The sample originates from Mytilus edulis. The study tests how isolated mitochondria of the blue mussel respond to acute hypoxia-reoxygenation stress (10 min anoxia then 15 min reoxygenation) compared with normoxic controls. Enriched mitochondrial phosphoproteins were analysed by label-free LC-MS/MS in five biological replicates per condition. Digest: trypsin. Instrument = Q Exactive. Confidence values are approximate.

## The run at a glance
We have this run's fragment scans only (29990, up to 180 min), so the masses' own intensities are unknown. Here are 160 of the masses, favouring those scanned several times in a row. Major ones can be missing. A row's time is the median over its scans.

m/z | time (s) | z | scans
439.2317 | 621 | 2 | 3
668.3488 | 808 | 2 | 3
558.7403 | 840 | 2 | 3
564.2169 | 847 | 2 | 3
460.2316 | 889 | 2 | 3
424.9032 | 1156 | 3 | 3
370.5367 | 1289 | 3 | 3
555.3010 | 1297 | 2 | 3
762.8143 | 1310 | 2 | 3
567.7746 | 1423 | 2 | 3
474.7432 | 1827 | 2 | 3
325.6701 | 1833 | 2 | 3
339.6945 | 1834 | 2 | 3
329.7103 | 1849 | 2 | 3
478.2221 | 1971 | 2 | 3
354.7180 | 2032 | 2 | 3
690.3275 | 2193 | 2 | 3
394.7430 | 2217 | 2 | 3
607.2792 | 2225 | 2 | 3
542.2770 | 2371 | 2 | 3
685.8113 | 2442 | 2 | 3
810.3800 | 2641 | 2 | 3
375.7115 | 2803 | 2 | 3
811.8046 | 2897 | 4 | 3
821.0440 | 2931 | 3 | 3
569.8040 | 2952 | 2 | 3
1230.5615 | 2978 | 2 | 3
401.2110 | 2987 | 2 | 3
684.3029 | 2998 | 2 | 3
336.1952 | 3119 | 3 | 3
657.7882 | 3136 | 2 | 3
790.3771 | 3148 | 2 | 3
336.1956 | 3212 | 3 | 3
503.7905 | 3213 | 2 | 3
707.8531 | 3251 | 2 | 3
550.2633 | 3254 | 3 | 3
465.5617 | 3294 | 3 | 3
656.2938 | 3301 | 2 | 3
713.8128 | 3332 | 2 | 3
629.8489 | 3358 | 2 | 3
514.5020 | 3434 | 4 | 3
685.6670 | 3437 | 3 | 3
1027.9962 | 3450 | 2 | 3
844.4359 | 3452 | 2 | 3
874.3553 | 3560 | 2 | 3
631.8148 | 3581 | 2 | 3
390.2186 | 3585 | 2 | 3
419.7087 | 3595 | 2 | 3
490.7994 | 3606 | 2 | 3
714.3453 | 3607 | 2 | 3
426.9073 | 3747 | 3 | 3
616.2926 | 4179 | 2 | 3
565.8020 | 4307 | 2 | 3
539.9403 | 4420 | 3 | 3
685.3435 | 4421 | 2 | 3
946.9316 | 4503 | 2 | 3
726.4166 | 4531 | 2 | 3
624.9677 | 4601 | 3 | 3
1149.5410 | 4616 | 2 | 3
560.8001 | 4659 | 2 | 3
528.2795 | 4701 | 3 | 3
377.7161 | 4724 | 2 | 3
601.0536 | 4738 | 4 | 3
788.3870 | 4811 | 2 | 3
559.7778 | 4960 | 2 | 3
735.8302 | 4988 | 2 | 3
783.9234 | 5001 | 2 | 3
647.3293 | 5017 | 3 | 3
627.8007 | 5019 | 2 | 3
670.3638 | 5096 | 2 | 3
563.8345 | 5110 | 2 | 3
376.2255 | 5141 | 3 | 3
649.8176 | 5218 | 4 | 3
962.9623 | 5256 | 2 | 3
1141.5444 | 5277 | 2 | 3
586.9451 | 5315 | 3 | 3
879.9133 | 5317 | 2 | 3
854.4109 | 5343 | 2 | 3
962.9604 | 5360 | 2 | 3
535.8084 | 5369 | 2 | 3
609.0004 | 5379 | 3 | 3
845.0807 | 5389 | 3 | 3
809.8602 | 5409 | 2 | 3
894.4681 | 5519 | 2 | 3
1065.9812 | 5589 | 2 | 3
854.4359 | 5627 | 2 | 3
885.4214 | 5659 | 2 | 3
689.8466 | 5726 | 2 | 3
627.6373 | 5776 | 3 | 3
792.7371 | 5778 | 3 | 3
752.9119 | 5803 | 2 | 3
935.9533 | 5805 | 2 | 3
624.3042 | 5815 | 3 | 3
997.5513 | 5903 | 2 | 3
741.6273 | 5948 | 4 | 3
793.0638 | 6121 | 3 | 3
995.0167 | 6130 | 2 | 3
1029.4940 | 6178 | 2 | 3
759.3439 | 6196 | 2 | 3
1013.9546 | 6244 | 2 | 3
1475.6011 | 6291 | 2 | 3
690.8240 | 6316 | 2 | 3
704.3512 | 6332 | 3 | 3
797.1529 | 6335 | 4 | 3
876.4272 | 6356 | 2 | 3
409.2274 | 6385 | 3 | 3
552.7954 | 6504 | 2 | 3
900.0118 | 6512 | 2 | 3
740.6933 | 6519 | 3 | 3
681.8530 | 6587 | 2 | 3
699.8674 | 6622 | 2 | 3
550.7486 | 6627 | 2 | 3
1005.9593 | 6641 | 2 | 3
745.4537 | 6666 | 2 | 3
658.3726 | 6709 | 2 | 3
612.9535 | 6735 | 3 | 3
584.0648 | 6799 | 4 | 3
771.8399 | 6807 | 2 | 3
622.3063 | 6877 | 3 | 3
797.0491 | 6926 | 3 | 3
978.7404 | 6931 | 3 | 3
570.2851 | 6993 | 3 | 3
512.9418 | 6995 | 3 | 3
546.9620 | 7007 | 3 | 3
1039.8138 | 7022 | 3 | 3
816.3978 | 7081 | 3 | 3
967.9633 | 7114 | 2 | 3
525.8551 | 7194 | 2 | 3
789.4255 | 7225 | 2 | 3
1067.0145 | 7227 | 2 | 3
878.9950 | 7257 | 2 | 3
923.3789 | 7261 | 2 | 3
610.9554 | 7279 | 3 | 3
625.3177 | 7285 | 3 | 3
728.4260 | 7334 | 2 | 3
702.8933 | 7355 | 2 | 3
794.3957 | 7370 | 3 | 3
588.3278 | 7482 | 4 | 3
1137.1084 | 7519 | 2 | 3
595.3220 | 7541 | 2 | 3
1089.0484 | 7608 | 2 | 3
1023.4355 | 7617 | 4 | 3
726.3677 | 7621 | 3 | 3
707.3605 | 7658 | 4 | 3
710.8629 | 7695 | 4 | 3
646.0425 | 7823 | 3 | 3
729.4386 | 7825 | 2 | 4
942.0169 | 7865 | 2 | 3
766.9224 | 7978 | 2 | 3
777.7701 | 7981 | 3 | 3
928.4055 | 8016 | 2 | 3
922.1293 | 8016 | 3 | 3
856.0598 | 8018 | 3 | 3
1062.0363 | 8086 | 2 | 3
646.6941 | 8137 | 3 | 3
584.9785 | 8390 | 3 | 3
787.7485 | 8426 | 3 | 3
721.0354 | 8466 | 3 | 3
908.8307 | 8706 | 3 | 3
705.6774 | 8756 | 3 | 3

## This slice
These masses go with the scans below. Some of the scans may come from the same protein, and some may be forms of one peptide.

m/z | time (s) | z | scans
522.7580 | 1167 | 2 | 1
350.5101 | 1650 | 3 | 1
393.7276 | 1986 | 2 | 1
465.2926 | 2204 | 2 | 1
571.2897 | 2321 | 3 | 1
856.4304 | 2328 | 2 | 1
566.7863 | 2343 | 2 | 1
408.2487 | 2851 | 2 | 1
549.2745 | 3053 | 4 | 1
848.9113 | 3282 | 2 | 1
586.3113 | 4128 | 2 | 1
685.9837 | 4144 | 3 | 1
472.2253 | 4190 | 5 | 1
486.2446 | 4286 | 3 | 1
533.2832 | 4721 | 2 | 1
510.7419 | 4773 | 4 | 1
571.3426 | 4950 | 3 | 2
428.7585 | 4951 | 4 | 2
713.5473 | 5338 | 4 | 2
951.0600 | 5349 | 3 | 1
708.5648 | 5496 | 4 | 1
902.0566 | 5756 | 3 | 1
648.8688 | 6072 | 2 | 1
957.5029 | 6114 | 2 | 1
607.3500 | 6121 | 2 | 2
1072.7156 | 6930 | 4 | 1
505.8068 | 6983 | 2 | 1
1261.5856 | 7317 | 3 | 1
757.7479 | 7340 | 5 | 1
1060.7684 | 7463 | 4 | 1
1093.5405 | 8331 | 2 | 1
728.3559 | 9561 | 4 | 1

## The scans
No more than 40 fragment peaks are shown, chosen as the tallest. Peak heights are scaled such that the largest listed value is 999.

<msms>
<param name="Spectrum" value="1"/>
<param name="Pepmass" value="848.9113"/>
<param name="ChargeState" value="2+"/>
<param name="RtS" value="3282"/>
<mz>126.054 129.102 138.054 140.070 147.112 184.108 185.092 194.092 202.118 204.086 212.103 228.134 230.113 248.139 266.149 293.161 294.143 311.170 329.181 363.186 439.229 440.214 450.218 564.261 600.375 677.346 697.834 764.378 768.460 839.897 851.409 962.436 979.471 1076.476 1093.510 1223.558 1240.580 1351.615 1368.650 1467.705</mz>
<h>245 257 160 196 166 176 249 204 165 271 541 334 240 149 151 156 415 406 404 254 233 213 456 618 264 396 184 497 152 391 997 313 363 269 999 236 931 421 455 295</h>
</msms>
Identified fragments: 1093.51: y10, 851.41: y8, 1240.58: y11, 564.26: y5, 212.10: b2-H2O, 764.38: y7, 450.22: y4, 1351.62: y12-NH3, 311.17: b3-H2O, 329.18: b3, 677.35: y6, 839.90: precursor-H2O^2, 979.47: y9, 228.13: internal VQ, 962.44: y9-NH3, 1467.71: y13, 1076.48: y10-NH3, 129.10: y1-H2O, 363.19: y3, 230.11: b2, 1223.56: y11-NH3, 439.23: b4-H2O, 440.21: b4-NH3, 147.11: y1, 202.12: a2
Best candidate: QTVQFNQSSLNSSEK
Probability correct: 0.99

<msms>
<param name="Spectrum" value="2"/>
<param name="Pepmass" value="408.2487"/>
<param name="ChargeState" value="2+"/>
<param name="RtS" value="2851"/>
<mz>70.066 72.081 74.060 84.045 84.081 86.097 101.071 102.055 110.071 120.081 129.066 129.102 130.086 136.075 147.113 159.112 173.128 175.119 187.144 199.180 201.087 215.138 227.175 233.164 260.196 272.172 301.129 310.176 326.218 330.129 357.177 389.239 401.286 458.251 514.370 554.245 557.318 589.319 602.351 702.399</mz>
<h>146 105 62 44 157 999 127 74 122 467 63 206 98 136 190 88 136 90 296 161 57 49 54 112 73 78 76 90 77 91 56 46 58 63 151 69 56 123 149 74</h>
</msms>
Identified fragments: 86.10: Imm-L/I, 129.10: y1-H2O, 147.11: y1, 199.18: a2, 84.08: Imm-K-NH3, 589.32: y5, 130.09: y1-NH3, 330.13: internal AEE, 102.06: Imm-E, 702.40: y6, 260.20: y2, 227.18: b2, 389.24: y3, 84.05: Imm-E-H2O
Best candidate: ILAEEIK
Probability correct: 0.85
Lower-ranked matches: LLAEEIK, 0.05

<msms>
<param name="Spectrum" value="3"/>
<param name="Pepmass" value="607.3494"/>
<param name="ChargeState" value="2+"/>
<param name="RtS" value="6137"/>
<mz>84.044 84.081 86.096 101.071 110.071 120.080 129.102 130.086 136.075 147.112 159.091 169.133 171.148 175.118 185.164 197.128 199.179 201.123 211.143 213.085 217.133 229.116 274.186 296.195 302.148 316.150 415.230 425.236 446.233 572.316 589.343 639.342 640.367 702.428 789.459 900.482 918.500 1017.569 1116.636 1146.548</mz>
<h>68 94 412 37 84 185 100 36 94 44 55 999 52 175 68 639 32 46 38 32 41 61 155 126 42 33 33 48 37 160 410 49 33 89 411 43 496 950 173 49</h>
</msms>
Identified fragments: 169.13: a2, 1017.57: y9, 197.13: b2, 918.50: y8, 86.10: Imm-L/I, 789.46: y7, 589.34: y5, 120.08: Imm-F, 175.12: y1, 1116.64: y10, 572.32: y5-NH3, 296.20: b3, 702.43: y6, 84.04: Imm-E-H2O, 229.12: internal VE, 425.24: b4, 201.12: internal SL, 900.48: y8-H2O, 302.15: internal PFG, 211.14: internal LP, 316.15: internal VES, 415.23: internal LPFG
Best candidate: PVVESLPFGLR
Probability correct: 0.99

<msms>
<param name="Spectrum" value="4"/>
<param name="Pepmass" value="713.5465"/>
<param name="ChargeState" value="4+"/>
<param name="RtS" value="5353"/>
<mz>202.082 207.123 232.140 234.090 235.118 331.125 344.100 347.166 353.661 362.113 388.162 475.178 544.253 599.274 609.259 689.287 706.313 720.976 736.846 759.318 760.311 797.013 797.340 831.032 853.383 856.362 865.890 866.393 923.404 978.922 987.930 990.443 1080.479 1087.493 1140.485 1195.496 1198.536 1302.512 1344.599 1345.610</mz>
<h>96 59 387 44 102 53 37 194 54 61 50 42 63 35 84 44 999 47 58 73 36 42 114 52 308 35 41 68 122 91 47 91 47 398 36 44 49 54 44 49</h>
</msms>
Identified fragments: 706.31: y6, 1087.49: y9, 232.14: y2, 853.38: y7, 347.17: y3, 923.40: y15^2, 797.34: y20^3 M+1, 235.12: internal PH, 202.08: b2, 978.92: y16-NH3^2, 990.44: y8, 609.26: y5, 866.39: y14^2 M+1, 544.25: y9^2, 362.11: b3, 207.12: internal PH-CO, 736.85: y12^2, 353.66: y6^2, 331.13: internal TGGD, 1345.61: y11 M+1, 1198.54: y10-NH3, 1080.48: y17^2, 1344.60: y11, 689.29: y6-NH3, 1195.50: b20^2, 797.01: y20^3, 865.89: y14^2, 344.10: b3-H2O, 599.27: y10-H2O^2
Best candidate: NSC[Carbamidomethyl]TGGDWQDEEKEQPHFPFDDGR
Probability correct: 0.99

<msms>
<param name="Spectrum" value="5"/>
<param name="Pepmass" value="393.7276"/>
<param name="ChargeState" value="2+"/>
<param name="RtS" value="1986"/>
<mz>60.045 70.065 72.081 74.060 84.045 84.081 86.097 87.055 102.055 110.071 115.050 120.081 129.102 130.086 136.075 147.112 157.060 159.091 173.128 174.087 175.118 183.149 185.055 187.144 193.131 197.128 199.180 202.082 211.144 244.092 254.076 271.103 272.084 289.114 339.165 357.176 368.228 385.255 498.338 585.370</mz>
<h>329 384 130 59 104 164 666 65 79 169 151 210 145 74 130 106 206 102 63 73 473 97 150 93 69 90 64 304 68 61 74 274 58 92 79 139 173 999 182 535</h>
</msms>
Identified fragments: 385.26: y3, 86.10: Imm-L/I, 585.37: y5, 175.12: y1, 70.07: Imm-P, 60.05: a1, 202.08: b2, 271.10: b3-H2O, 498.34: y4, 368.23: y3-NH3, 185.06: b2-NH3, 183.15: internal LP-CO, 289.11: b3, 174.09: a2, 211.14: internal LP, 87.06: Imm-N, 272.08: b3-NH3
Best candidate: SNSLPLR
Probability correct: 0.99

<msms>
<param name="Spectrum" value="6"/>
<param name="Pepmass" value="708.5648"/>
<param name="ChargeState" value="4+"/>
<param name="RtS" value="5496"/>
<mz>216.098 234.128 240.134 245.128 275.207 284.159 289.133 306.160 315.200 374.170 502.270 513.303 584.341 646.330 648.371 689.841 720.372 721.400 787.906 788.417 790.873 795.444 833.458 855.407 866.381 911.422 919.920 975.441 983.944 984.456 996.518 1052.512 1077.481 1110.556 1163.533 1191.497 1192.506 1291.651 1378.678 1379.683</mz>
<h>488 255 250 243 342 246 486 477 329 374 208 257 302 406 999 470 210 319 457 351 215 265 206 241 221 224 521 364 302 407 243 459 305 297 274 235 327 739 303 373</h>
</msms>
Identified fragments: 648.37: y5, 919.92: y14^2, 216.10: b2, 1052.51: y8, 374.17: internal PFE, 975.44: y15-NH3^2, 275.21: y2, 983.94: y15^2, 1163.53: y9-NH3, 795.44: y6, 855.41: y13^2, 911.42: y14-NH3^2, 790.87: y12^2
Best candidate: NTFSGGDWQEEERDQPC[Carbamidomethyl]FPFEKK
Probability correct: 0.90

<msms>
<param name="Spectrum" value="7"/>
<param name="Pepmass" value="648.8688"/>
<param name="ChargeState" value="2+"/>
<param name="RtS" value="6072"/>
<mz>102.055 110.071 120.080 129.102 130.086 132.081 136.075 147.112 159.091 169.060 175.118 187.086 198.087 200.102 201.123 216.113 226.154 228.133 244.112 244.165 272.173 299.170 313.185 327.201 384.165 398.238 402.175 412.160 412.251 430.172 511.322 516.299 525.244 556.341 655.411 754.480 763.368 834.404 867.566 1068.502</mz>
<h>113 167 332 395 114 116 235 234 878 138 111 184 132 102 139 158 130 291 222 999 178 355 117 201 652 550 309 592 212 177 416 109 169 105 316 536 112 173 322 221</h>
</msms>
Identified fragments: 244.17: y2, 159.09: Imm-W, 412.16: b4-H2O, 398.24: internal VVQA, 754.48: y7, 129.10: y1-H2O, 299.17: internal VQA, 867.57: y8, 655.41: y6, 402.18: a4, 228.13: internal VQ, 147.11: y1, 327.20: internal VVQ, 430.17: b4, 525.24: b5-H2O, 169.06: b2-H2O, 226.15: y2-H2O, 313.19: internal QAI, 130.09: y1-NH3, 102.06: a1, 556.34: y5, 200.10: internal QA
Best candidate: EGGWIVVQAIPK
Probability correct: 0.99

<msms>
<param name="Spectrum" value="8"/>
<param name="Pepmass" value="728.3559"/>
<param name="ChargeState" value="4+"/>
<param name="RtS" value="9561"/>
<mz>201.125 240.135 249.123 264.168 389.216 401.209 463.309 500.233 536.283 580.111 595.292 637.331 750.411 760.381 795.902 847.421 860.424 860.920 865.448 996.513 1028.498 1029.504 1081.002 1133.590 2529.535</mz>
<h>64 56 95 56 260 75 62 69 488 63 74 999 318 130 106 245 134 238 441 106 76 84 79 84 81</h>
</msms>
Identified fragments: 637.33: y5, 536.28: y4, 865.45: y7, 750.41: y6, 389.22: y3, 847.42: y7-H2O, 860.92: b16^2 M+1, 860.42: b16^2, 760.38: b14^2, 996.51: b9, 795.90: b15^2, 249.12: internal TF, 1029.50: y8 M+1, 1133.59: b10, 1081.00: b19^2, 1028.50: y8, 500.23: b5
Best candidate: VDLGDVHFLHLTDGAEYYDITFVDR
Probability correct: 0.99

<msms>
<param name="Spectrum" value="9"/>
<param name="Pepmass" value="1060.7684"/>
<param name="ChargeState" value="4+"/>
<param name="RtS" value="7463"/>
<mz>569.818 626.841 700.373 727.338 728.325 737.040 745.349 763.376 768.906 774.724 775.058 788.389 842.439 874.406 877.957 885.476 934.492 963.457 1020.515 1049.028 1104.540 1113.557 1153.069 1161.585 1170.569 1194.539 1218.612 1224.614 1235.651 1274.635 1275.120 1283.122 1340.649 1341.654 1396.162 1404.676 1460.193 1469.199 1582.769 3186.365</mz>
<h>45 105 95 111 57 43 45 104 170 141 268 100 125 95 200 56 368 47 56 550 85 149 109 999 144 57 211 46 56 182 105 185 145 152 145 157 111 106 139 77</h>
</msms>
Identified fragments: 1161.59: y21^2, 1049.03: y19^2, 934.49: y16^2, 775.06: y21^3 M+1, 877.96: y15^2, 1274.64: y23-H2O^2, 768.91: y13^2, 1396.16: y25-H2O^2, 774.72: y21^3, 1582.77: y28^2, 842.44: y14^2, 1460.19: y26-H2O^2, 727.34: b7-H2O, 1153.07: y21-NH3^2, 1469.20: y26^2, 1275.12: y23-NH3^2, 626.84: y11^2, 700.37: y12^2, 874.41: b8-H2O, 1104.54: y20-NH3^2, 1020.52: y18^2, 1235.65: y11-NH3, 885.48: y8, 963.46: b9, 745.35: b7, 569.82: y10^2
Best candidate: VTWGTEAFAINLQQDEDPQGGDIAFHFNPRPSQGEVIR
Probability correct: 0.90

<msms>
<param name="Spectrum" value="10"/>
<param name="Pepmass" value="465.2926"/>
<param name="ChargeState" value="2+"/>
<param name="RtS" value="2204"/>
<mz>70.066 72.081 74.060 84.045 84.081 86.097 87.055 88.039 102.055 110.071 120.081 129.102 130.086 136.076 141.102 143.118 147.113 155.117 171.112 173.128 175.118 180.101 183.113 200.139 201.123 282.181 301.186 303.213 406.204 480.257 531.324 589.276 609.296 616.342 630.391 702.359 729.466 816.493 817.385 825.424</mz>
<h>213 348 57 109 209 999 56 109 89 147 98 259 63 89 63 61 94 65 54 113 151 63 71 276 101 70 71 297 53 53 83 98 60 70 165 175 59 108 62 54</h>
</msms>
Identified fragments: 86.10: Imm-L/I, 72.08: Imm-V, 303.21: y2, 84.08: Imm-K-NH3, 630.39: y5, 175.12: y1, 173.13: a2, 88.04: Imm-D, 816.49: y7, 201.12: b2, 531.32: y4, 183.11: b2-H2O, 282.18: b3-H2O, 729.47: y6
Best candidate: LSVVIDKR
Probability correct: 0.99

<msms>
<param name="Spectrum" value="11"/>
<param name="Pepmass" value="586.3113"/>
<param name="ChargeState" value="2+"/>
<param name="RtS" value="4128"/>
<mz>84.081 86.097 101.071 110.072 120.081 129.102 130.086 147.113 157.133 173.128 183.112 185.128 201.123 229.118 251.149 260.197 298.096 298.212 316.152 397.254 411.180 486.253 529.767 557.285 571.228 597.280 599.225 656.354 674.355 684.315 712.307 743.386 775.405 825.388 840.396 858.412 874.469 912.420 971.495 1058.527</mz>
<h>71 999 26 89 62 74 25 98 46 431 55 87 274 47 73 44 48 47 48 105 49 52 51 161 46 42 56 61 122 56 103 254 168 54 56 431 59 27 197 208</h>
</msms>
Identified fragments: 86.10: Imm-L/I, 858.41: y7, 173.13: a2, 201.12: b2, 743.39: y6, 1058.53: y9, 971.50: y8, 557.29: y4, 397.25: y3, 147.11: y1, 110.07: Imm-H, 129.10: y1-H2O, 251.15: internal HL, 84.08: Imm-K-NH3, 656.35: y5, 840.40: y7-H2O, 183.11: b2-H2O, 486.25: y8^2, 529.77: y9^2, 411.18: internal C[Carbamidomethyl]HL, 316.15: internal SLD, 298.10: internal C[Carbamidomethyl]H, 229.12: internal LD, 260.20: y2, 912.42: b8, 130.09: y1-NH3
Best candidate: LSLDSVC[Carbamidomethyl]HLK
Probability correct: 0.99

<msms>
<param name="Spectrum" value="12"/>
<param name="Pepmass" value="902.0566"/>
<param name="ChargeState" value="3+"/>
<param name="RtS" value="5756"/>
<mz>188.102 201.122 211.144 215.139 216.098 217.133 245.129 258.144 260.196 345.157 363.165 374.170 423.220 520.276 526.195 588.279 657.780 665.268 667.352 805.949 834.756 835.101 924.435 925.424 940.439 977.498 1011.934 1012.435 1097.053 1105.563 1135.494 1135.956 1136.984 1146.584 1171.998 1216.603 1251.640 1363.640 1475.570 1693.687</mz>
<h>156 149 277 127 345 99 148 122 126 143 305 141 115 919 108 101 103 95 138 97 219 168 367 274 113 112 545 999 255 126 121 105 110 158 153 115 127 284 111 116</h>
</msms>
Identified fragments: 520.28: y4, 924.44: y7, 216.10: b2, 363.17: b3, 188.10: a2, 345.16: b3-H2O, 374.17: internal PFE, 667.35: y5, 258.14: y2-H2O, 1693.69: y13-NH3, 423.22: y3
Best candidate: NTFSGGDWQEEERDQPC[Carbamidomethyl]FPFEK at M+1
Probability correct: 0.90

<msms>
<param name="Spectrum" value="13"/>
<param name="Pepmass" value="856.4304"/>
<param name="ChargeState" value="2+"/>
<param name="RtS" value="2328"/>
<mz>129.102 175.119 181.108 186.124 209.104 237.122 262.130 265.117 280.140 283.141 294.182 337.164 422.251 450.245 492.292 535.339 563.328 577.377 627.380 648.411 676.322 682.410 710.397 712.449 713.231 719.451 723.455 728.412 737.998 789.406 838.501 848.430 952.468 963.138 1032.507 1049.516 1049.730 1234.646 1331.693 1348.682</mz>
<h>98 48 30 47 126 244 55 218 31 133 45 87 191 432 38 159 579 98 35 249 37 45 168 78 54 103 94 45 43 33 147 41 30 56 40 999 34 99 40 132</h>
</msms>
Identified fragments: 1049.52: y8, 237.12: a2, 265.12: b2, 1348.68: y11, 1234.65: y10, 175.12: y1, 1032.51: y8-NH3, 676.32: y5, 789.41: y6, 952.47: y7
Best candidate: TYVNGKPYINYSHR
Probability correct: 0.99

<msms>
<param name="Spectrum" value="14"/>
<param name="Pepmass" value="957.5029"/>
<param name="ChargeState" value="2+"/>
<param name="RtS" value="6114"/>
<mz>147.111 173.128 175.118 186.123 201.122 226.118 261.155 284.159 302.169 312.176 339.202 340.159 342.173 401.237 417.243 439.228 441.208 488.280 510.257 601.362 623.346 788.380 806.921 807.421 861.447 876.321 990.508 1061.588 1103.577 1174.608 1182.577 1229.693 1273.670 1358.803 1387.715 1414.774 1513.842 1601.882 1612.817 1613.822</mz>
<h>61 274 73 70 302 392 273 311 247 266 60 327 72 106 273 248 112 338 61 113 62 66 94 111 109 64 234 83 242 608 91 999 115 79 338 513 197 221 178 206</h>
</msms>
Identified fragments: 1174.61: y11, 226.12: internal PQ, 1387.72: y13, 488.28: y5, 340.16: internal PQN, 284.16: b3-H2O, 201.12: b2, 173.13: a2, 261.16: y2, 417.24: y4, 439.23: internal PQNV, 302.17: b3, 1103.58: y10, 1613.82: y15 M+1, 1612.82: y15, 1273.67: y12, 601.36: y6, 441.21: internal TPQN, 807.42: y15^2 M+1, 861.45: y8, 806.92: y15^2, 342.17: internal QNV, 623.35: internal PQNVAL, 510.26: b5-NH3, 147.11: y1
Best candidate: TVTPQNVALEMEIAGVNK
Probability correct: 0.99

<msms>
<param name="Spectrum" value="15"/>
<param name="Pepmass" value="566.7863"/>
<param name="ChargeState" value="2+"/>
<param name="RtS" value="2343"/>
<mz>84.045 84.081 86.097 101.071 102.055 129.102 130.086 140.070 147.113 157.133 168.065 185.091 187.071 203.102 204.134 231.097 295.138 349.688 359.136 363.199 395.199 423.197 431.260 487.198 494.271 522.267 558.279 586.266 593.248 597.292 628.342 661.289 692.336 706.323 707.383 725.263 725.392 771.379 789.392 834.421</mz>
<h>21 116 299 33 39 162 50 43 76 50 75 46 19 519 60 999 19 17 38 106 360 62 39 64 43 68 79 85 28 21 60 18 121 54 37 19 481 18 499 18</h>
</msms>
Identified fragments: 231.10: b2, 203.10: a2, 789.39: y8, 725.39: y8-CH4SO, 395.20: y8^2, 86.10: Imm-L/I, 129.10: y1-H2O, 692.34: y7, 84.08: Imm-K-NH3, 363.20: y8-CH4SO^2, 586.27: internal PGGM[Oxidation]QV, 147.11: y1, 487.20: internal PGGM[Oxidation]Q, 628.34: y7-CH4SO, 204.13: y2, 130.09: y1-NH3, 431.26: y4, 102.06: Imm-E, 359.14: internal PGGM[Oxidation], 101.07: Imm-Q, 84.05: Imm-E-H2O
Best candidate: TEIPGGM[Oxidation]QVGK
Probability correct: 0.99

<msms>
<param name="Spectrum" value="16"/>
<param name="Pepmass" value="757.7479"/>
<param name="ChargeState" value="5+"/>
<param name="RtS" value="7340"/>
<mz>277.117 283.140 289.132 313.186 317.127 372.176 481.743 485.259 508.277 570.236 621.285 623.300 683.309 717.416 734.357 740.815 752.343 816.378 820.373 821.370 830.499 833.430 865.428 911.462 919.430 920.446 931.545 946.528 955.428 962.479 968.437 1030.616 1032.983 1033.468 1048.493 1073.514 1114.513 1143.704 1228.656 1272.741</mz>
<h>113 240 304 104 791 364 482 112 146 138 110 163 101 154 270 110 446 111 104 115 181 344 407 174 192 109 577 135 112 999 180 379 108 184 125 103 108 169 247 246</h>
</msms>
Identified fragments: 962.48: y8, 317.13: b3, 481.74: y8^2, 752.34: y6, 865.43: y7, 289.13: a3, 623.30: y5, 508.28: y4, 570.24: internal PLEDD, 277.12: internal FE, 1073.51: y9-H2O, 683.31: internal PDVSHF
Best candidate: C[Carbamidomethyl]GVPDVSHFHVQGN[Deamidated]M[Oxidation]DIKDVEYFEPLEDDFVK at M+2
Probability correct: 0.30
Lower-ranked matches: C[Carbamidomethyl]GVPDVSHFHVQGNM[Oxidation]DIKDVEYFEPLEDDFVK at M+3, 0.20; C[Carbamidomethyl]GVPDVSHFHVQ[Deamidated]GNM[Oxidation]DIKDVEYFEPLEDDFVK at M+2, 0.10

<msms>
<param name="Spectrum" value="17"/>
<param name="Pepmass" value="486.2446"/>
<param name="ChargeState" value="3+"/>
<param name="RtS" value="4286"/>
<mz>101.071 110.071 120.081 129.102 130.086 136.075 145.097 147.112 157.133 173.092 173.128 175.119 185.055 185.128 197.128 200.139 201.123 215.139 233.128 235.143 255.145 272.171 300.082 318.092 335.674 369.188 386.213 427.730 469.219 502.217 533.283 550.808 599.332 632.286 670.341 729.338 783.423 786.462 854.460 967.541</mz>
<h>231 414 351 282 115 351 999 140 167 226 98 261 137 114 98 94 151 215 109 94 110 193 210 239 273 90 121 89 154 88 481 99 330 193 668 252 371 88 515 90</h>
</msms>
Identified fragments: 145.10: a2, 670.34: y5, 854.46: y7, 533.28: y4, 110.07: Imm-H, 783.42: y6, 120.08: Imm-F, 335.67: y5^2, 175.12: y1, 318.09: internal DSD, 173.09: b2, 300.08: internal DSD-H2O, 272.17: y2, 157.13: internal IA-CO, 386.21: y3, 185.13: internal IA, 255.15: y2-NH3, 369.19: y3-NH3, 967.54: y8, 427.73: y7^2
Best candidate: TADSDIALHFNPR
Probability correct: 0.99

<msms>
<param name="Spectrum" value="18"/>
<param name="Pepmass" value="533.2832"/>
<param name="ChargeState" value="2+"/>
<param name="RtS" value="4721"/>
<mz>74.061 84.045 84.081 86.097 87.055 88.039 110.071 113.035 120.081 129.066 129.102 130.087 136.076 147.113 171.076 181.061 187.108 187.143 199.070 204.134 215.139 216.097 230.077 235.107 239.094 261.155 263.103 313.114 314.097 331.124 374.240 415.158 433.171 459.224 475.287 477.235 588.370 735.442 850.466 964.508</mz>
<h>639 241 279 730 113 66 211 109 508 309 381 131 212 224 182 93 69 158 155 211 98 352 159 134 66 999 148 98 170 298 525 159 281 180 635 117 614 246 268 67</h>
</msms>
Identified fragments: 261.16: y3, 86.10: Imm-L/I, 74.06: a1, 475.29: y5, 588.37: y6, 374.24: y4, 120.08: Imm-F, 129.10: y1-H2O, 216.10: b2, 331.12: b3, 84.08: Imm-K-NH3, 850.47: y8, 735.44: y7, 147.11: y1, 204.13: y2, 314.10: b3-NH3, 230.08: internal ND, 187.14: internal LT-CO, 199.07: b2-NH3, 263.10: internal DF, 235.11: internal DF-CO, 130.09: y1-NH3, 477.24: internal DFLT, 87.06: Imm-N, 215.14: internal LT, 313.11: b3-H2O, 187.11: y2-NH3, 964.51: y9, 88.04: Imm-D
Best candidate: TNDFLTIGGK
Probability correct: 0.99

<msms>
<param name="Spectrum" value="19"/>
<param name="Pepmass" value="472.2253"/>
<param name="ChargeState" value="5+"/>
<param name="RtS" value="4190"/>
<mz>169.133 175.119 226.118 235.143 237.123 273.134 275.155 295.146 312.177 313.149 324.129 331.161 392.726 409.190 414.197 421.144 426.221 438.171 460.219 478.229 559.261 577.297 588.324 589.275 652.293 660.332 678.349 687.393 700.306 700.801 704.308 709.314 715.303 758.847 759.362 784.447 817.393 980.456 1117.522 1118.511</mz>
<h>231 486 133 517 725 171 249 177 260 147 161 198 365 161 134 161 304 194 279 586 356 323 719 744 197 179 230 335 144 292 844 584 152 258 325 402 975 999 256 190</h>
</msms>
Identified fragments: 980.46: y7, 817.39: y6, 704.31: y5, 478.23: b4, 709.31: y11^2, 175.12: y1, 559.26: y8^2, 577.30: b5, 426.22: y3, 700.80: y11-NH3^2, 460.22: b4-H2O, 312.18: y2, 758.85: y12^2, 1117.52: y8, 678.35: b6, 331.16: b3, 652.29: y10^2, 438.17: internal NGEH, 660.33: b6-H2O, 295.15: y4^2, 273.13: y6^3, 324.13: internal GEH, 409.19: y3-NH3, 313.15: b3-H2O, 700.31: y11-H2O^2
Best candidate: SDKFVTYVNGEHYIDYNHR
Probability correct: 0.99

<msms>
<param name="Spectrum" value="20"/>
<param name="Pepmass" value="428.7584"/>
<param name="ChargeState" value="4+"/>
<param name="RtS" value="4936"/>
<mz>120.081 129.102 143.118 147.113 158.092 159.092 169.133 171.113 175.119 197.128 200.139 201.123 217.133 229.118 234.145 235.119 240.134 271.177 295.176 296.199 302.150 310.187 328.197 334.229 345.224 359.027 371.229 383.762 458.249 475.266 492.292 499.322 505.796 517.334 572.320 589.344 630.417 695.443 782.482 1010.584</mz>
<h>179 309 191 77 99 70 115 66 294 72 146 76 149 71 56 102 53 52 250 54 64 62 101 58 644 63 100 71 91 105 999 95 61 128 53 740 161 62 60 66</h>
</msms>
Against scan 3, this peptide measures about 498.32 Da heavier. Recurring here: scan 3's y1 and y5. Shifted by that mass: that scan's b2 to 695.44 (b6 here).
Identified fragments: 492.29: y4, 589.34: y5, 345.22: y3, 175.12: y1, 295.18: y5^2, 143.12: internal GL-CO, 120.08: Imm-F, 169.13: internal PV-CO, 475.27: y4-NH3, 328.20: y3-NH3, 371.23: b3, 158.09: y1-NH3, 499.32: b4, 201.12: internal SL, 197.13: internal PV, 229.12: internal VE, 171.11: internal GL, 1010.58: b9, 302.15: internal PFG, 695.44: b6, 505.80: b9^2, 296.20: internal PVV, 572.32: y5-NH3, 271.18: y2-NH3
Best candidate: KLEKPVVESLPFGLR
Probability correct: 0.99

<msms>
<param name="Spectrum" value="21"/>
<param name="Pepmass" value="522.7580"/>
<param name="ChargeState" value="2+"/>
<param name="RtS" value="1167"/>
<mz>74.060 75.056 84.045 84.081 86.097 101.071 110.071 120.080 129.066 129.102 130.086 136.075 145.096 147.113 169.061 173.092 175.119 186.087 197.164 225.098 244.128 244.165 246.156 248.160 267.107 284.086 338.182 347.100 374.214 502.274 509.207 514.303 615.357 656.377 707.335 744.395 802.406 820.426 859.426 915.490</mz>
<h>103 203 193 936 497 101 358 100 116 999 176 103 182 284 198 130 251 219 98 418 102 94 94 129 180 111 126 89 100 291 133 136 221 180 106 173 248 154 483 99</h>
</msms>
Identified fragments: 86.10: Imm-L/I, 859.43: y7, 502.27: y4, 175.12: y1, 615.36: y5, 186.09: b2, 169.06: b2-NH3, 84.05: Imm-E-H2O, 744.40: y6, 284.09: b3-NH3, 101.07: Imm-Q, 374.21: y3, 246.16: y2
Best candidate: GQDEIQQAR
Probability correct: 0.99

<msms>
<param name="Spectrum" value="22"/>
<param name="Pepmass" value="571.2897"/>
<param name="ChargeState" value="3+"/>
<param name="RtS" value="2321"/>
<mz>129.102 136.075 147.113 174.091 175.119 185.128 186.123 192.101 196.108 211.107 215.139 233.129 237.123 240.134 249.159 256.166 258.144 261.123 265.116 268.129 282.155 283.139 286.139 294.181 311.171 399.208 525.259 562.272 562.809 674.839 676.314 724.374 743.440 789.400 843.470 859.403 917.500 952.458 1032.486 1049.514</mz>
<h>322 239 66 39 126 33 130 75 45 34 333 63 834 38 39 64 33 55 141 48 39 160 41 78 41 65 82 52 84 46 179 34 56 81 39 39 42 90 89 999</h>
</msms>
Same neutral mass as scan 13, at another charge and at about the same time. The peaks in common include that scan's b2, y1, y5, y6, y7 and y8.
Identified fragments: 1049.51: y8, 237.12: a2, 136.08: Imm-Y, 676.31: y5, 265.12: b2, 186.12: internal GK, 175.12: y1, 952.46: y7, 1032.49: y8-NH3, 525.26: y8^2, 789.40: y6, 399.21: y3, 233.13: internal PY-CO, 261.12: internal PY, 562.27: y4, 674.84: y11^2, 724.37: y12^2
Best candidate: TYVNGKPYINYSHR
Probability correct: 0.99

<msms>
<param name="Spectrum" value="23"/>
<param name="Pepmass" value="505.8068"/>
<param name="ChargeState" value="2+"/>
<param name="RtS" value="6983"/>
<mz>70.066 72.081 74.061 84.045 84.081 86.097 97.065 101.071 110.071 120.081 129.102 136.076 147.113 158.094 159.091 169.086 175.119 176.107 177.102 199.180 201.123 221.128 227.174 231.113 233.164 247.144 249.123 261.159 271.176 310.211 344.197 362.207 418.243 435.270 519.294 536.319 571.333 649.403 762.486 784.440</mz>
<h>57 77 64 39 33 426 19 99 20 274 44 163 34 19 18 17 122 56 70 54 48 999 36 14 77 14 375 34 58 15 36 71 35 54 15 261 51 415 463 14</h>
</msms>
Identified fragments: 221.13: a2, 762.49: y6, 86.10: Imm-L/I, 649.40: y5, 249.12: b2, 120.08: Imm-F, 536.32: y4, 175.12: y1, 233.16: internal FL-CO, 362.21: b3, 74.06: a1, 271.18: y2-NH3, 435.27: y3, 199.18: internal LL-CO, 227.17: internal LL, 344.20: b3-H2O, 418.24: y3-NH3, 261.16: internal FL, 158.09: y1-NH3, 519.29: y4-NH3, 231.11: b2-H2O
Best candidate: TFLLTFIR
Probability correct: 0.99

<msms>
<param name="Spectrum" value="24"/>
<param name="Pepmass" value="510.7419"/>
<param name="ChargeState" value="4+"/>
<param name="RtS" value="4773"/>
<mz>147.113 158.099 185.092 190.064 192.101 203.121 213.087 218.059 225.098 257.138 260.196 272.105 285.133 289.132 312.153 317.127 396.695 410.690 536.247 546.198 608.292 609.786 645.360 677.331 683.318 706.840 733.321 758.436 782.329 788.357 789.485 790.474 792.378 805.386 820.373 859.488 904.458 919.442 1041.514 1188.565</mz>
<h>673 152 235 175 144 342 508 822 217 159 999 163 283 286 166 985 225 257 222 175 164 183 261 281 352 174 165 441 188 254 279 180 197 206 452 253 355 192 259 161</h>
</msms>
Identified fragments: 260.20: y2, 317.13: b3, 218.06: b2, 147.11: y1, 213.09: internal PD, 904.46: y8, 683.32: internal PDVSHF, 289.13: a3, 285.13: internal HF, 677.33: y6, 1041.51: y9, 788.36: y7-NH3, 185.09: internal PD-CO, 536.25: internal PDVSH, 225.10: internal SH, 805.39: y7, 190.06: a2, 706.84: y12^2, 312.15: internal VPD, 257.14: internal HF-CO
Best candidate: C[Carbamidomethyl]GVPDVSHFHVQGNMDIK
Probability correct: 0.99

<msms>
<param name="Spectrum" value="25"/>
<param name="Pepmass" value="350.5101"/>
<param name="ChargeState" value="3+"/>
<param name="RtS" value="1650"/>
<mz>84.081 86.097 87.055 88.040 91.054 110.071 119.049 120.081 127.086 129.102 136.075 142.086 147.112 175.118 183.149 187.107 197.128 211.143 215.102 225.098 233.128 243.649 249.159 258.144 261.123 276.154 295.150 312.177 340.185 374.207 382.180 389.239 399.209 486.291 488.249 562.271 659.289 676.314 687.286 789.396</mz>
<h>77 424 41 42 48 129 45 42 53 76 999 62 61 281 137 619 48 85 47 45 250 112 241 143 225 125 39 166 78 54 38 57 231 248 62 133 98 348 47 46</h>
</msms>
Compared with scan 13, the neutral mass is about 662.34 Da lighter. The peaks in common include scan 13's y1, y5 and y6.
Identified fragments: 136.08: Imm-Y, 86.10: Imm-L/I, 676.31: y5, 175.12: y1, 233.13: a2, 399.21: y3, 261.12: b2, 312.18: y2, 562.27: y4, 110.07: Imm-H, 659.29: y5-NH3, 488.25: b4, 374.21: b3, 789.40: y6, 225.10: internal SH, 87.06: Imm-N, 295.15: y2-NH3, 382.18: y3-NH3
Best candidate: PYINYSHR
Probability correct: 0.99

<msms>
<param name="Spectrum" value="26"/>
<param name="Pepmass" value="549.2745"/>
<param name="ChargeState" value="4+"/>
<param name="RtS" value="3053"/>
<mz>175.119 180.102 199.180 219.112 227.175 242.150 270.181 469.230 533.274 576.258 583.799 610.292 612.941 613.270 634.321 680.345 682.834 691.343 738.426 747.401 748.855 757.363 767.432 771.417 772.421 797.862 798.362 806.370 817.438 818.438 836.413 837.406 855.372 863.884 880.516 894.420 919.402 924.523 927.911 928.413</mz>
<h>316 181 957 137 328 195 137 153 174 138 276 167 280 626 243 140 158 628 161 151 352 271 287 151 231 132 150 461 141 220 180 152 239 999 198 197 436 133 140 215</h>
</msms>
Identified fragments: 863.88: y14^2, 199.18: a2, 691.34: y11^2, 806.37: y13^2, 919.40: y15-NH3^2, 748.86: y12^2, 227.18: b2, 175.12: y1, 583.80: y9^2, 634.32: y10^2, 855.37: y14-NH3^2, 928.41: y15^2 M+1, 242.15: internal LQ, 533.27: y8^2, 682.83: y11-NH3^2, 469.23: y7^2, 798.36: y13-NH3^2 M+1, 927.91: y15^2, 680.35: y5, 576.26: y14^3, 797.86: y13-NH3^2
Best candidate: LILQDDDNTTKQEGEYRR
Probability correct: 0.99

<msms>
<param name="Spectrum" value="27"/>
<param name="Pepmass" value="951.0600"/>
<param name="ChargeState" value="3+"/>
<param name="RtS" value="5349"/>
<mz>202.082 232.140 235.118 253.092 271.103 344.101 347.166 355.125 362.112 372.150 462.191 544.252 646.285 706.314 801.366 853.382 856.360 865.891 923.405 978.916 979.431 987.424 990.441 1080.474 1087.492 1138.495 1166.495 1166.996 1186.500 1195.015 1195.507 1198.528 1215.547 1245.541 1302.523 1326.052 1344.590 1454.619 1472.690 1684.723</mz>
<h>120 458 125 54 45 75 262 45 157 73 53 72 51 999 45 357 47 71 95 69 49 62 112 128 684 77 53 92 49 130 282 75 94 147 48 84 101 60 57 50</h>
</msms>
The same neutral mass as scan 4, in a different charge state and at about the same time. The peaks in common include that scan's y7, y8, y9, y9^2, y11, y14^2, y15^2 and y17^2.
Identified fragments: 706.31: y6, 1087.49: y9, 232.14: y2, 853.38: y7, 1195.51: y20^2 M+1, 347.17: y3, 362.11: b3, 1245.54: y21^2, 1195.02: y20^2, 1080.47: y17^2, 235.12: internal PH, 202.08: b2, 990.44: y8, 1344.59: y11, 923.41: y15^2, 1215.55: y10, 1167.00: y19^2 M+1, 1198.53: y10-NH3, 344.10: b3-H2O, 544.25: y9^2, 865.89: y14^2, 978.92: y16-NH3^2, 987.42: y16^2, 1472.69: y12, 462.19: y4, 1166.50: y19^2, 801.37: y13^2
Best candidate: NSC[Carbamidomethyl]TGGDWQDEEKEQPHFPFDDGR
Probability correct: 0.99

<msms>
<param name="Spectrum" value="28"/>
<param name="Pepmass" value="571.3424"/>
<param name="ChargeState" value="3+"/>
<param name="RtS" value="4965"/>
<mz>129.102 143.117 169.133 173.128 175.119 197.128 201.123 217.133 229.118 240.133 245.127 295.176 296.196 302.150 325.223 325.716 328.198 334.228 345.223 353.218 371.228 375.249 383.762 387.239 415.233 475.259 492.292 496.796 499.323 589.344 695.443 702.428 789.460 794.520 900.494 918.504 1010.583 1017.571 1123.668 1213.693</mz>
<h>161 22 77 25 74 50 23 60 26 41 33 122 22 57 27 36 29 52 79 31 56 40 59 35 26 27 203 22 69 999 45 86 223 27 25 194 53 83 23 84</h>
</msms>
Same neutral mass as scan 20, in a different charge state and at about the same time. Shared peaks include that scan's b4, b6, b9, y1, y3, y4, y5 and y5^2.
Identified fragments: 589.34: y5, 789.46: y7, 492.29: y4, 918.50: y8, 295.18: y5^2, 702.43: y6, 1213.69: y11, 1017.57: y9, 345.22: y3, 169.13: internal PV-CO, 175.12: y1, 499.32: b4, 217.13: internal PF-CO, 302.15: internal PFG, 371.23: b3, 1010.58: b9, 197.13: internal PV, 695.44: b6, 245.13: internal PF, 353.22: b3-H2O, 328.20: y3-NH3, 325.22: internal KPV, 415.23: internal LPFG, 229.12: internal VE, 173.13: internal SL-CO, 900.49: y8-H2O, 201.12: internal SL, 1123.67: b10, 296.20: internal PVV, 496.80: b9-H2O^2
Best candidate: KLEKPVVESLPFGLR
Probability correct: 0.99

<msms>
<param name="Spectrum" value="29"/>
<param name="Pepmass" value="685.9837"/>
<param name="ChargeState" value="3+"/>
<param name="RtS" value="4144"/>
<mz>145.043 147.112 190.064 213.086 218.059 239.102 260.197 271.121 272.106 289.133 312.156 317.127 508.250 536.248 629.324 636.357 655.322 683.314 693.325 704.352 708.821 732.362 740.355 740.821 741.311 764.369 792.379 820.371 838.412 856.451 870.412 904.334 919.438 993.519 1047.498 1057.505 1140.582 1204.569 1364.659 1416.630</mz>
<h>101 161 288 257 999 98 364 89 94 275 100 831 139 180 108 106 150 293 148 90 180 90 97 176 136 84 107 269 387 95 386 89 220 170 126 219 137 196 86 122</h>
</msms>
Against scan 24, this peptide measures about 15.99 Da heavier. The peaks in common include scan 24's b2, b3, y1 and y2. Shifted by that mass: that scan's y6 to 693.33, y9 to 1057.51.
Identified fragments: 218.06: b2, 317.13: b3, 838.41: y15-CH4SO^2, 870.41: y15^2, 260.20: y2, 683.31: internal PDVSHF, 190.06: a2, 289.13: a3, 213.09: internal PD, 1057.51: y9, 1204.57: y10, 536.25: internal PDVSH, 147.11: y1, 693.33: y6, 1140.58: y10-CH4SO, 629.32: y6-CH4SO, 312.16: internal VPD, 856.45: y8-CH4SO, 1364.66: y12-CH4SO, 764.37: y13^2
Best candidate: C[Carbamidomethyl]GVPDVSHFHVQGNM[Oxidation]DIK
Probability correct: 0.90

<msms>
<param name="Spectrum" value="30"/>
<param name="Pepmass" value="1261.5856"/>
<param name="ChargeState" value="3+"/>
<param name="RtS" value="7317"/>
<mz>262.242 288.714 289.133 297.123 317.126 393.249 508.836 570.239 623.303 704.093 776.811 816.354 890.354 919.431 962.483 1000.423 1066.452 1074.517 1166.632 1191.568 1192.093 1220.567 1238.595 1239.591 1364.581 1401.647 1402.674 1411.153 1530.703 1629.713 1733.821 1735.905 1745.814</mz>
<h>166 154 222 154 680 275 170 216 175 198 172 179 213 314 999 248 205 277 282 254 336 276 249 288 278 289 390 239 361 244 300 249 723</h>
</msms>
Identified fragments: 962.48: y8, 317.13: b3, 1530.70: y12, 1401.65: y11, 1239.59: y10 M+1, 1220.57: y10-H2O, 393.25: y3, 1238.60: y10, 289.13: a3, 570.24: internal PLEDD, 890.35: b16-NH3^2, 623.30: y5
Best candidate: C[Carbamidomethyl]GVPDVSHFHVQGNM[Oxidation]DIKDVEYFEPLEDDFVK at M+1
Probability correct: 0.55

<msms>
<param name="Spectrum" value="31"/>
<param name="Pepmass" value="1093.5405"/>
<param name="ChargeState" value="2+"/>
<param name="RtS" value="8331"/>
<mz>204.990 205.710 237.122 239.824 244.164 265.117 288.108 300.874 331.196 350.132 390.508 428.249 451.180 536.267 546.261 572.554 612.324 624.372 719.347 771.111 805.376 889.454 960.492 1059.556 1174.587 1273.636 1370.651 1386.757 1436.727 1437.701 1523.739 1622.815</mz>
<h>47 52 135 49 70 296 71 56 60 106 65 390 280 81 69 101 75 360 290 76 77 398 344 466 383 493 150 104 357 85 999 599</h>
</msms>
Identified fragments: 1523.74: y14, 1622.82: y15, 1273.64: y12, 1059.56: y10, 889.45: y8, 1174.59: y11, 1436.73: y13, 960.49: y9, 265.12: b2, 719.35: y6, 451.18: b4, 237.12: a2, 350.13: internal YAD, 546.26: b5-H2O
Best candidate: TYADIVSYVDVAGISC[Carbamidomethyl]SPLR
Probability correct: 0.99

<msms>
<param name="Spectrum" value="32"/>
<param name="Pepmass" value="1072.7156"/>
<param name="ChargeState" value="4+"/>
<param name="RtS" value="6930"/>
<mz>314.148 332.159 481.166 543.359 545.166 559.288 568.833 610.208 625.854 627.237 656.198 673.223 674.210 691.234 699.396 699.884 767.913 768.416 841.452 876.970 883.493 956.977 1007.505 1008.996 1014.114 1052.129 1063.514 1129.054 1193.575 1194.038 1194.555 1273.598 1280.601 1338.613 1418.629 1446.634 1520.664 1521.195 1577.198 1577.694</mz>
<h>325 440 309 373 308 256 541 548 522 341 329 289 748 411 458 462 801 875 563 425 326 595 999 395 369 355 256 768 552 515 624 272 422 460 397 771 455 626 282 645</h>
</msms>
Identified fragments: 1007.51: y17^2, 768.42: y13^2 M+1, 767.91: y13^2, 1446.63: y24^2, 1129.05: y19^2, 674.21: b7-NH3, 1577.69: y26^2 M+1, 956.98: y16^2, 841.45: y14^2, 1193.58: y20^2, 568.83: y10^2, 625.85: y11^2, 699.40: y12^2, 332.16: internal PFS, 876.97: y15^2, 1280.60: y21^2, 691.23: b7, 543.36: y5, 627.24: b7-CH4SO, 883.49: y8, 314.15: internal PFS-H2O, 545.17: b6-NH3, 673.22: b7-H2O, 1577.20: y26^2, 559.29: internal PFSIN, 1063.51: y18-NH3^2
Best candidate: GAGM[Oxidation]DNEPFSINFGC[Carbamidomethyl]DC[Propionamide]ENETC[Carbamidomethyl]AFHFNPRPNEGVVIR
Probability correct: 0.40

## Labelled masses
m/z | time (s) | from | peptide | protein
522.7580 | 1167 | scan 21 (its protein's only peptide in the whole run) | GQDEIQQAR | Cysteine--tRNA ligase, cytoplasmic (A0A8S3PNY9) (rests on one peptide)
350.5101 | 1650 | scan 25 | PYINYSHR | Galectin domain-containing protein (A0A8S3VNS3)
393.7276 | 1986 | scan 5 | SNSLPLR | PLXNA (A0A8S3PQ76)
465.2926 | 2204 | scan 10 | LSVVIDKR | PLXNA (A0A8S3PQ76)
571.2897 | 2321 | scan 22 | TYVNGKPYINYSHR | Galectin domain-containing protein (A0A8S3VNS3)
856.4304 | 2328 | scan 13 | TYVNGKPYINYSHR | Galectin domain-containing protein (A0A8S3VNS3)
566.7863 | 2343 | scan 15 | TEIPGGM[Oxidation]QVGK | Galectin domain-containing protein (A0A8S3VNS3)
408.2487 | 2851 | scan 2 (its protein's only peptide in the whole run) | ILAEEIK | EGF-like domain-containing protein (A0A8S3R9J6) (rests on one peptide)
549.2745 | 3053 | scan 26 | LILQDDDNTTKQEGEYRR | PLXNA (A0A8S3PQ76)
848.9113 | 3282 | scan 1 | QTVQFNQSSLNSSEK | PLXNA (A0A8S3PQ76)
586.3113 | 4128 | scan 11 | LSLDSVC[Carbamidomethyl]HLK | Galectin domain-containing protein (A0A8S3VNS3)
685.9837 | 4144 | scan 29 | C[Carbamidomethyl]GVPDVSHFHVQGNM[Oxidation]DIK | Galectin domain-containing protein (A0A8S3VNS3)
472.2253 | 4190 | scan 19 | SDKFVTYVNGEHYIDYNHR | Galectin domain-containing protein (A0A8S3VNS3)
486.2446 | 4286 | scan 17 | TADSDIALHFNPR | Galectin domain-containing protein (A0A8S3VNS3)
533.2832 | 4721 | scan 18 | TNDFLTIGGK | PLXNA (A0A8S3PQ76)
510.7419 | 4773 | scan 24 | C[Carbamidomethyl]GVPDVSHFHVQGNMDIK | Galectin domain-containing protein (A0A8S3VNS3)
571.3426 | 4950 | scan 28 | KLEKPVVESLPFGLR | Galectin domain-containing protein (A0A8S3VNS3)
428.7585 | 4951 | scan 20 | KLEKPVVESLPFGLR | Galectin domain-containing protein (A0A8S3VNS3)
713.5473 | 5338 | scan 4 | NSC[Carbamidomethyl]TGGDWQDEEKEQPHFPFDDGR | Galectin domain-containing protein (A0A8S3VNS3)
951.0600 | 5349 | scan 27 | NSC[Carbamidomethyl]TGGDWQDEEKEQPHFPFDDGR | Galectin domain-containing protein (A0A8S3VNS3)
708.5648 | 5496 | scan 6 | NTFSGGDWQEEERDQPC[Carbamidomethyl]FPFEKK | Galectin domain-containing protein (A0A8S3VNS3)
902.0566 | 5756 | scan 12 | NTFSGGDWQEEERDQPC[Carbamidomethyl]FPFEK at M+1 | Galectin domain-containing protein (A0A8S3VNS3)
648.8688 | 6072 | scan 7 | EGGWIVVQAIPK | Galectin domain-containing protein (A0A8S3VNS3)
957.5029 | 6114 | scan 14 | TVTPQNVALEMEIAGVNK | PLXNA (A0A8S3PQ76)
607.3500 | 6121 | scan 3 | PVVESLPFGLR | Galectin domain-containing protein (A0A8S3VNS3)
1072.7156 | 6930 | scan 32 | GAGM[Oxidation]DNEPFSINFGC[Carbamidomethyl]DC[Propionamide]ENETC[Carbamidomethyl]AFHFNPRPNEGVVIR (only a guess) | Galectin domain-containing protein (A0A8S3VNS3), if the peptide is right
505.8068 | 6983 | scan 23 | TFLLTFIR | PLXNA (A0A8S3PQ76)
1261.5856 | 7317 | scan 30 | C[Carbamidomethyl]GVPDVSHFHVQGNM[Oxidation]DIKDVEYFEPLEDDFVK at M+1 (uncertain) | Galectin domain-containing protein (A0A8S3VNS3), if the peptide is right
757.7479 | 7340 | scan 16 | C[Carbamidomethyl]GVPDVSHFHVQGN[Deamidated]M[Oxidation]DIKDVEYFEPLEDDFVK at M+2 (only a guess) | Galectin domain-containing protein (A0A8S3VNS3), if the peptide is right
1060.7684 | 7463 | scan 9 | VTWGTEAFAINLQQDEDPQGGDIAFHFNPRPSQGEVIR | Galectin domain-containing protein (A0A8S3VNS3)
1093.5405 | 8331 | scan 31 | TYADIVSYVDVAGISC[Carbamidomethyl]SPLR | PLXNA (A0A8S3PQ76)
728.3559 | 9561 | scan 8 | VDLGDVHFLHLTDGAEYYDITFVDR | Galectin domain-containing protein (A0A8S3VNS3)

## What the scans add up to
- Scans 1, 5, 10, 14, 18, 23, 26 and 31: 8 peptides of PLXNA (MEDL_1020, A0A8S3PQ76). These scans cover residues 193-200, 454-473, 732-741, 947-954, 1154-1171, 1192-1206, 1227-1244 and 1336-1342 of its 1513 residues.
- Scans 3, 4, 6, 7, 8, 9, 11, 12, 13, 15, 17, 19, 20, 22, 24, 25, 27, 28 and 29: 15 peptides of Galectin domain-containing protein (MEDL_66897, A0A8S3VNS3). These scans cover residues 64-125, 140-178, 185-195, 290-307, 355-367, 452-478, 514-536 and 547-575 of its 588 residues. Scans 16, 30 and 32 may belong here too.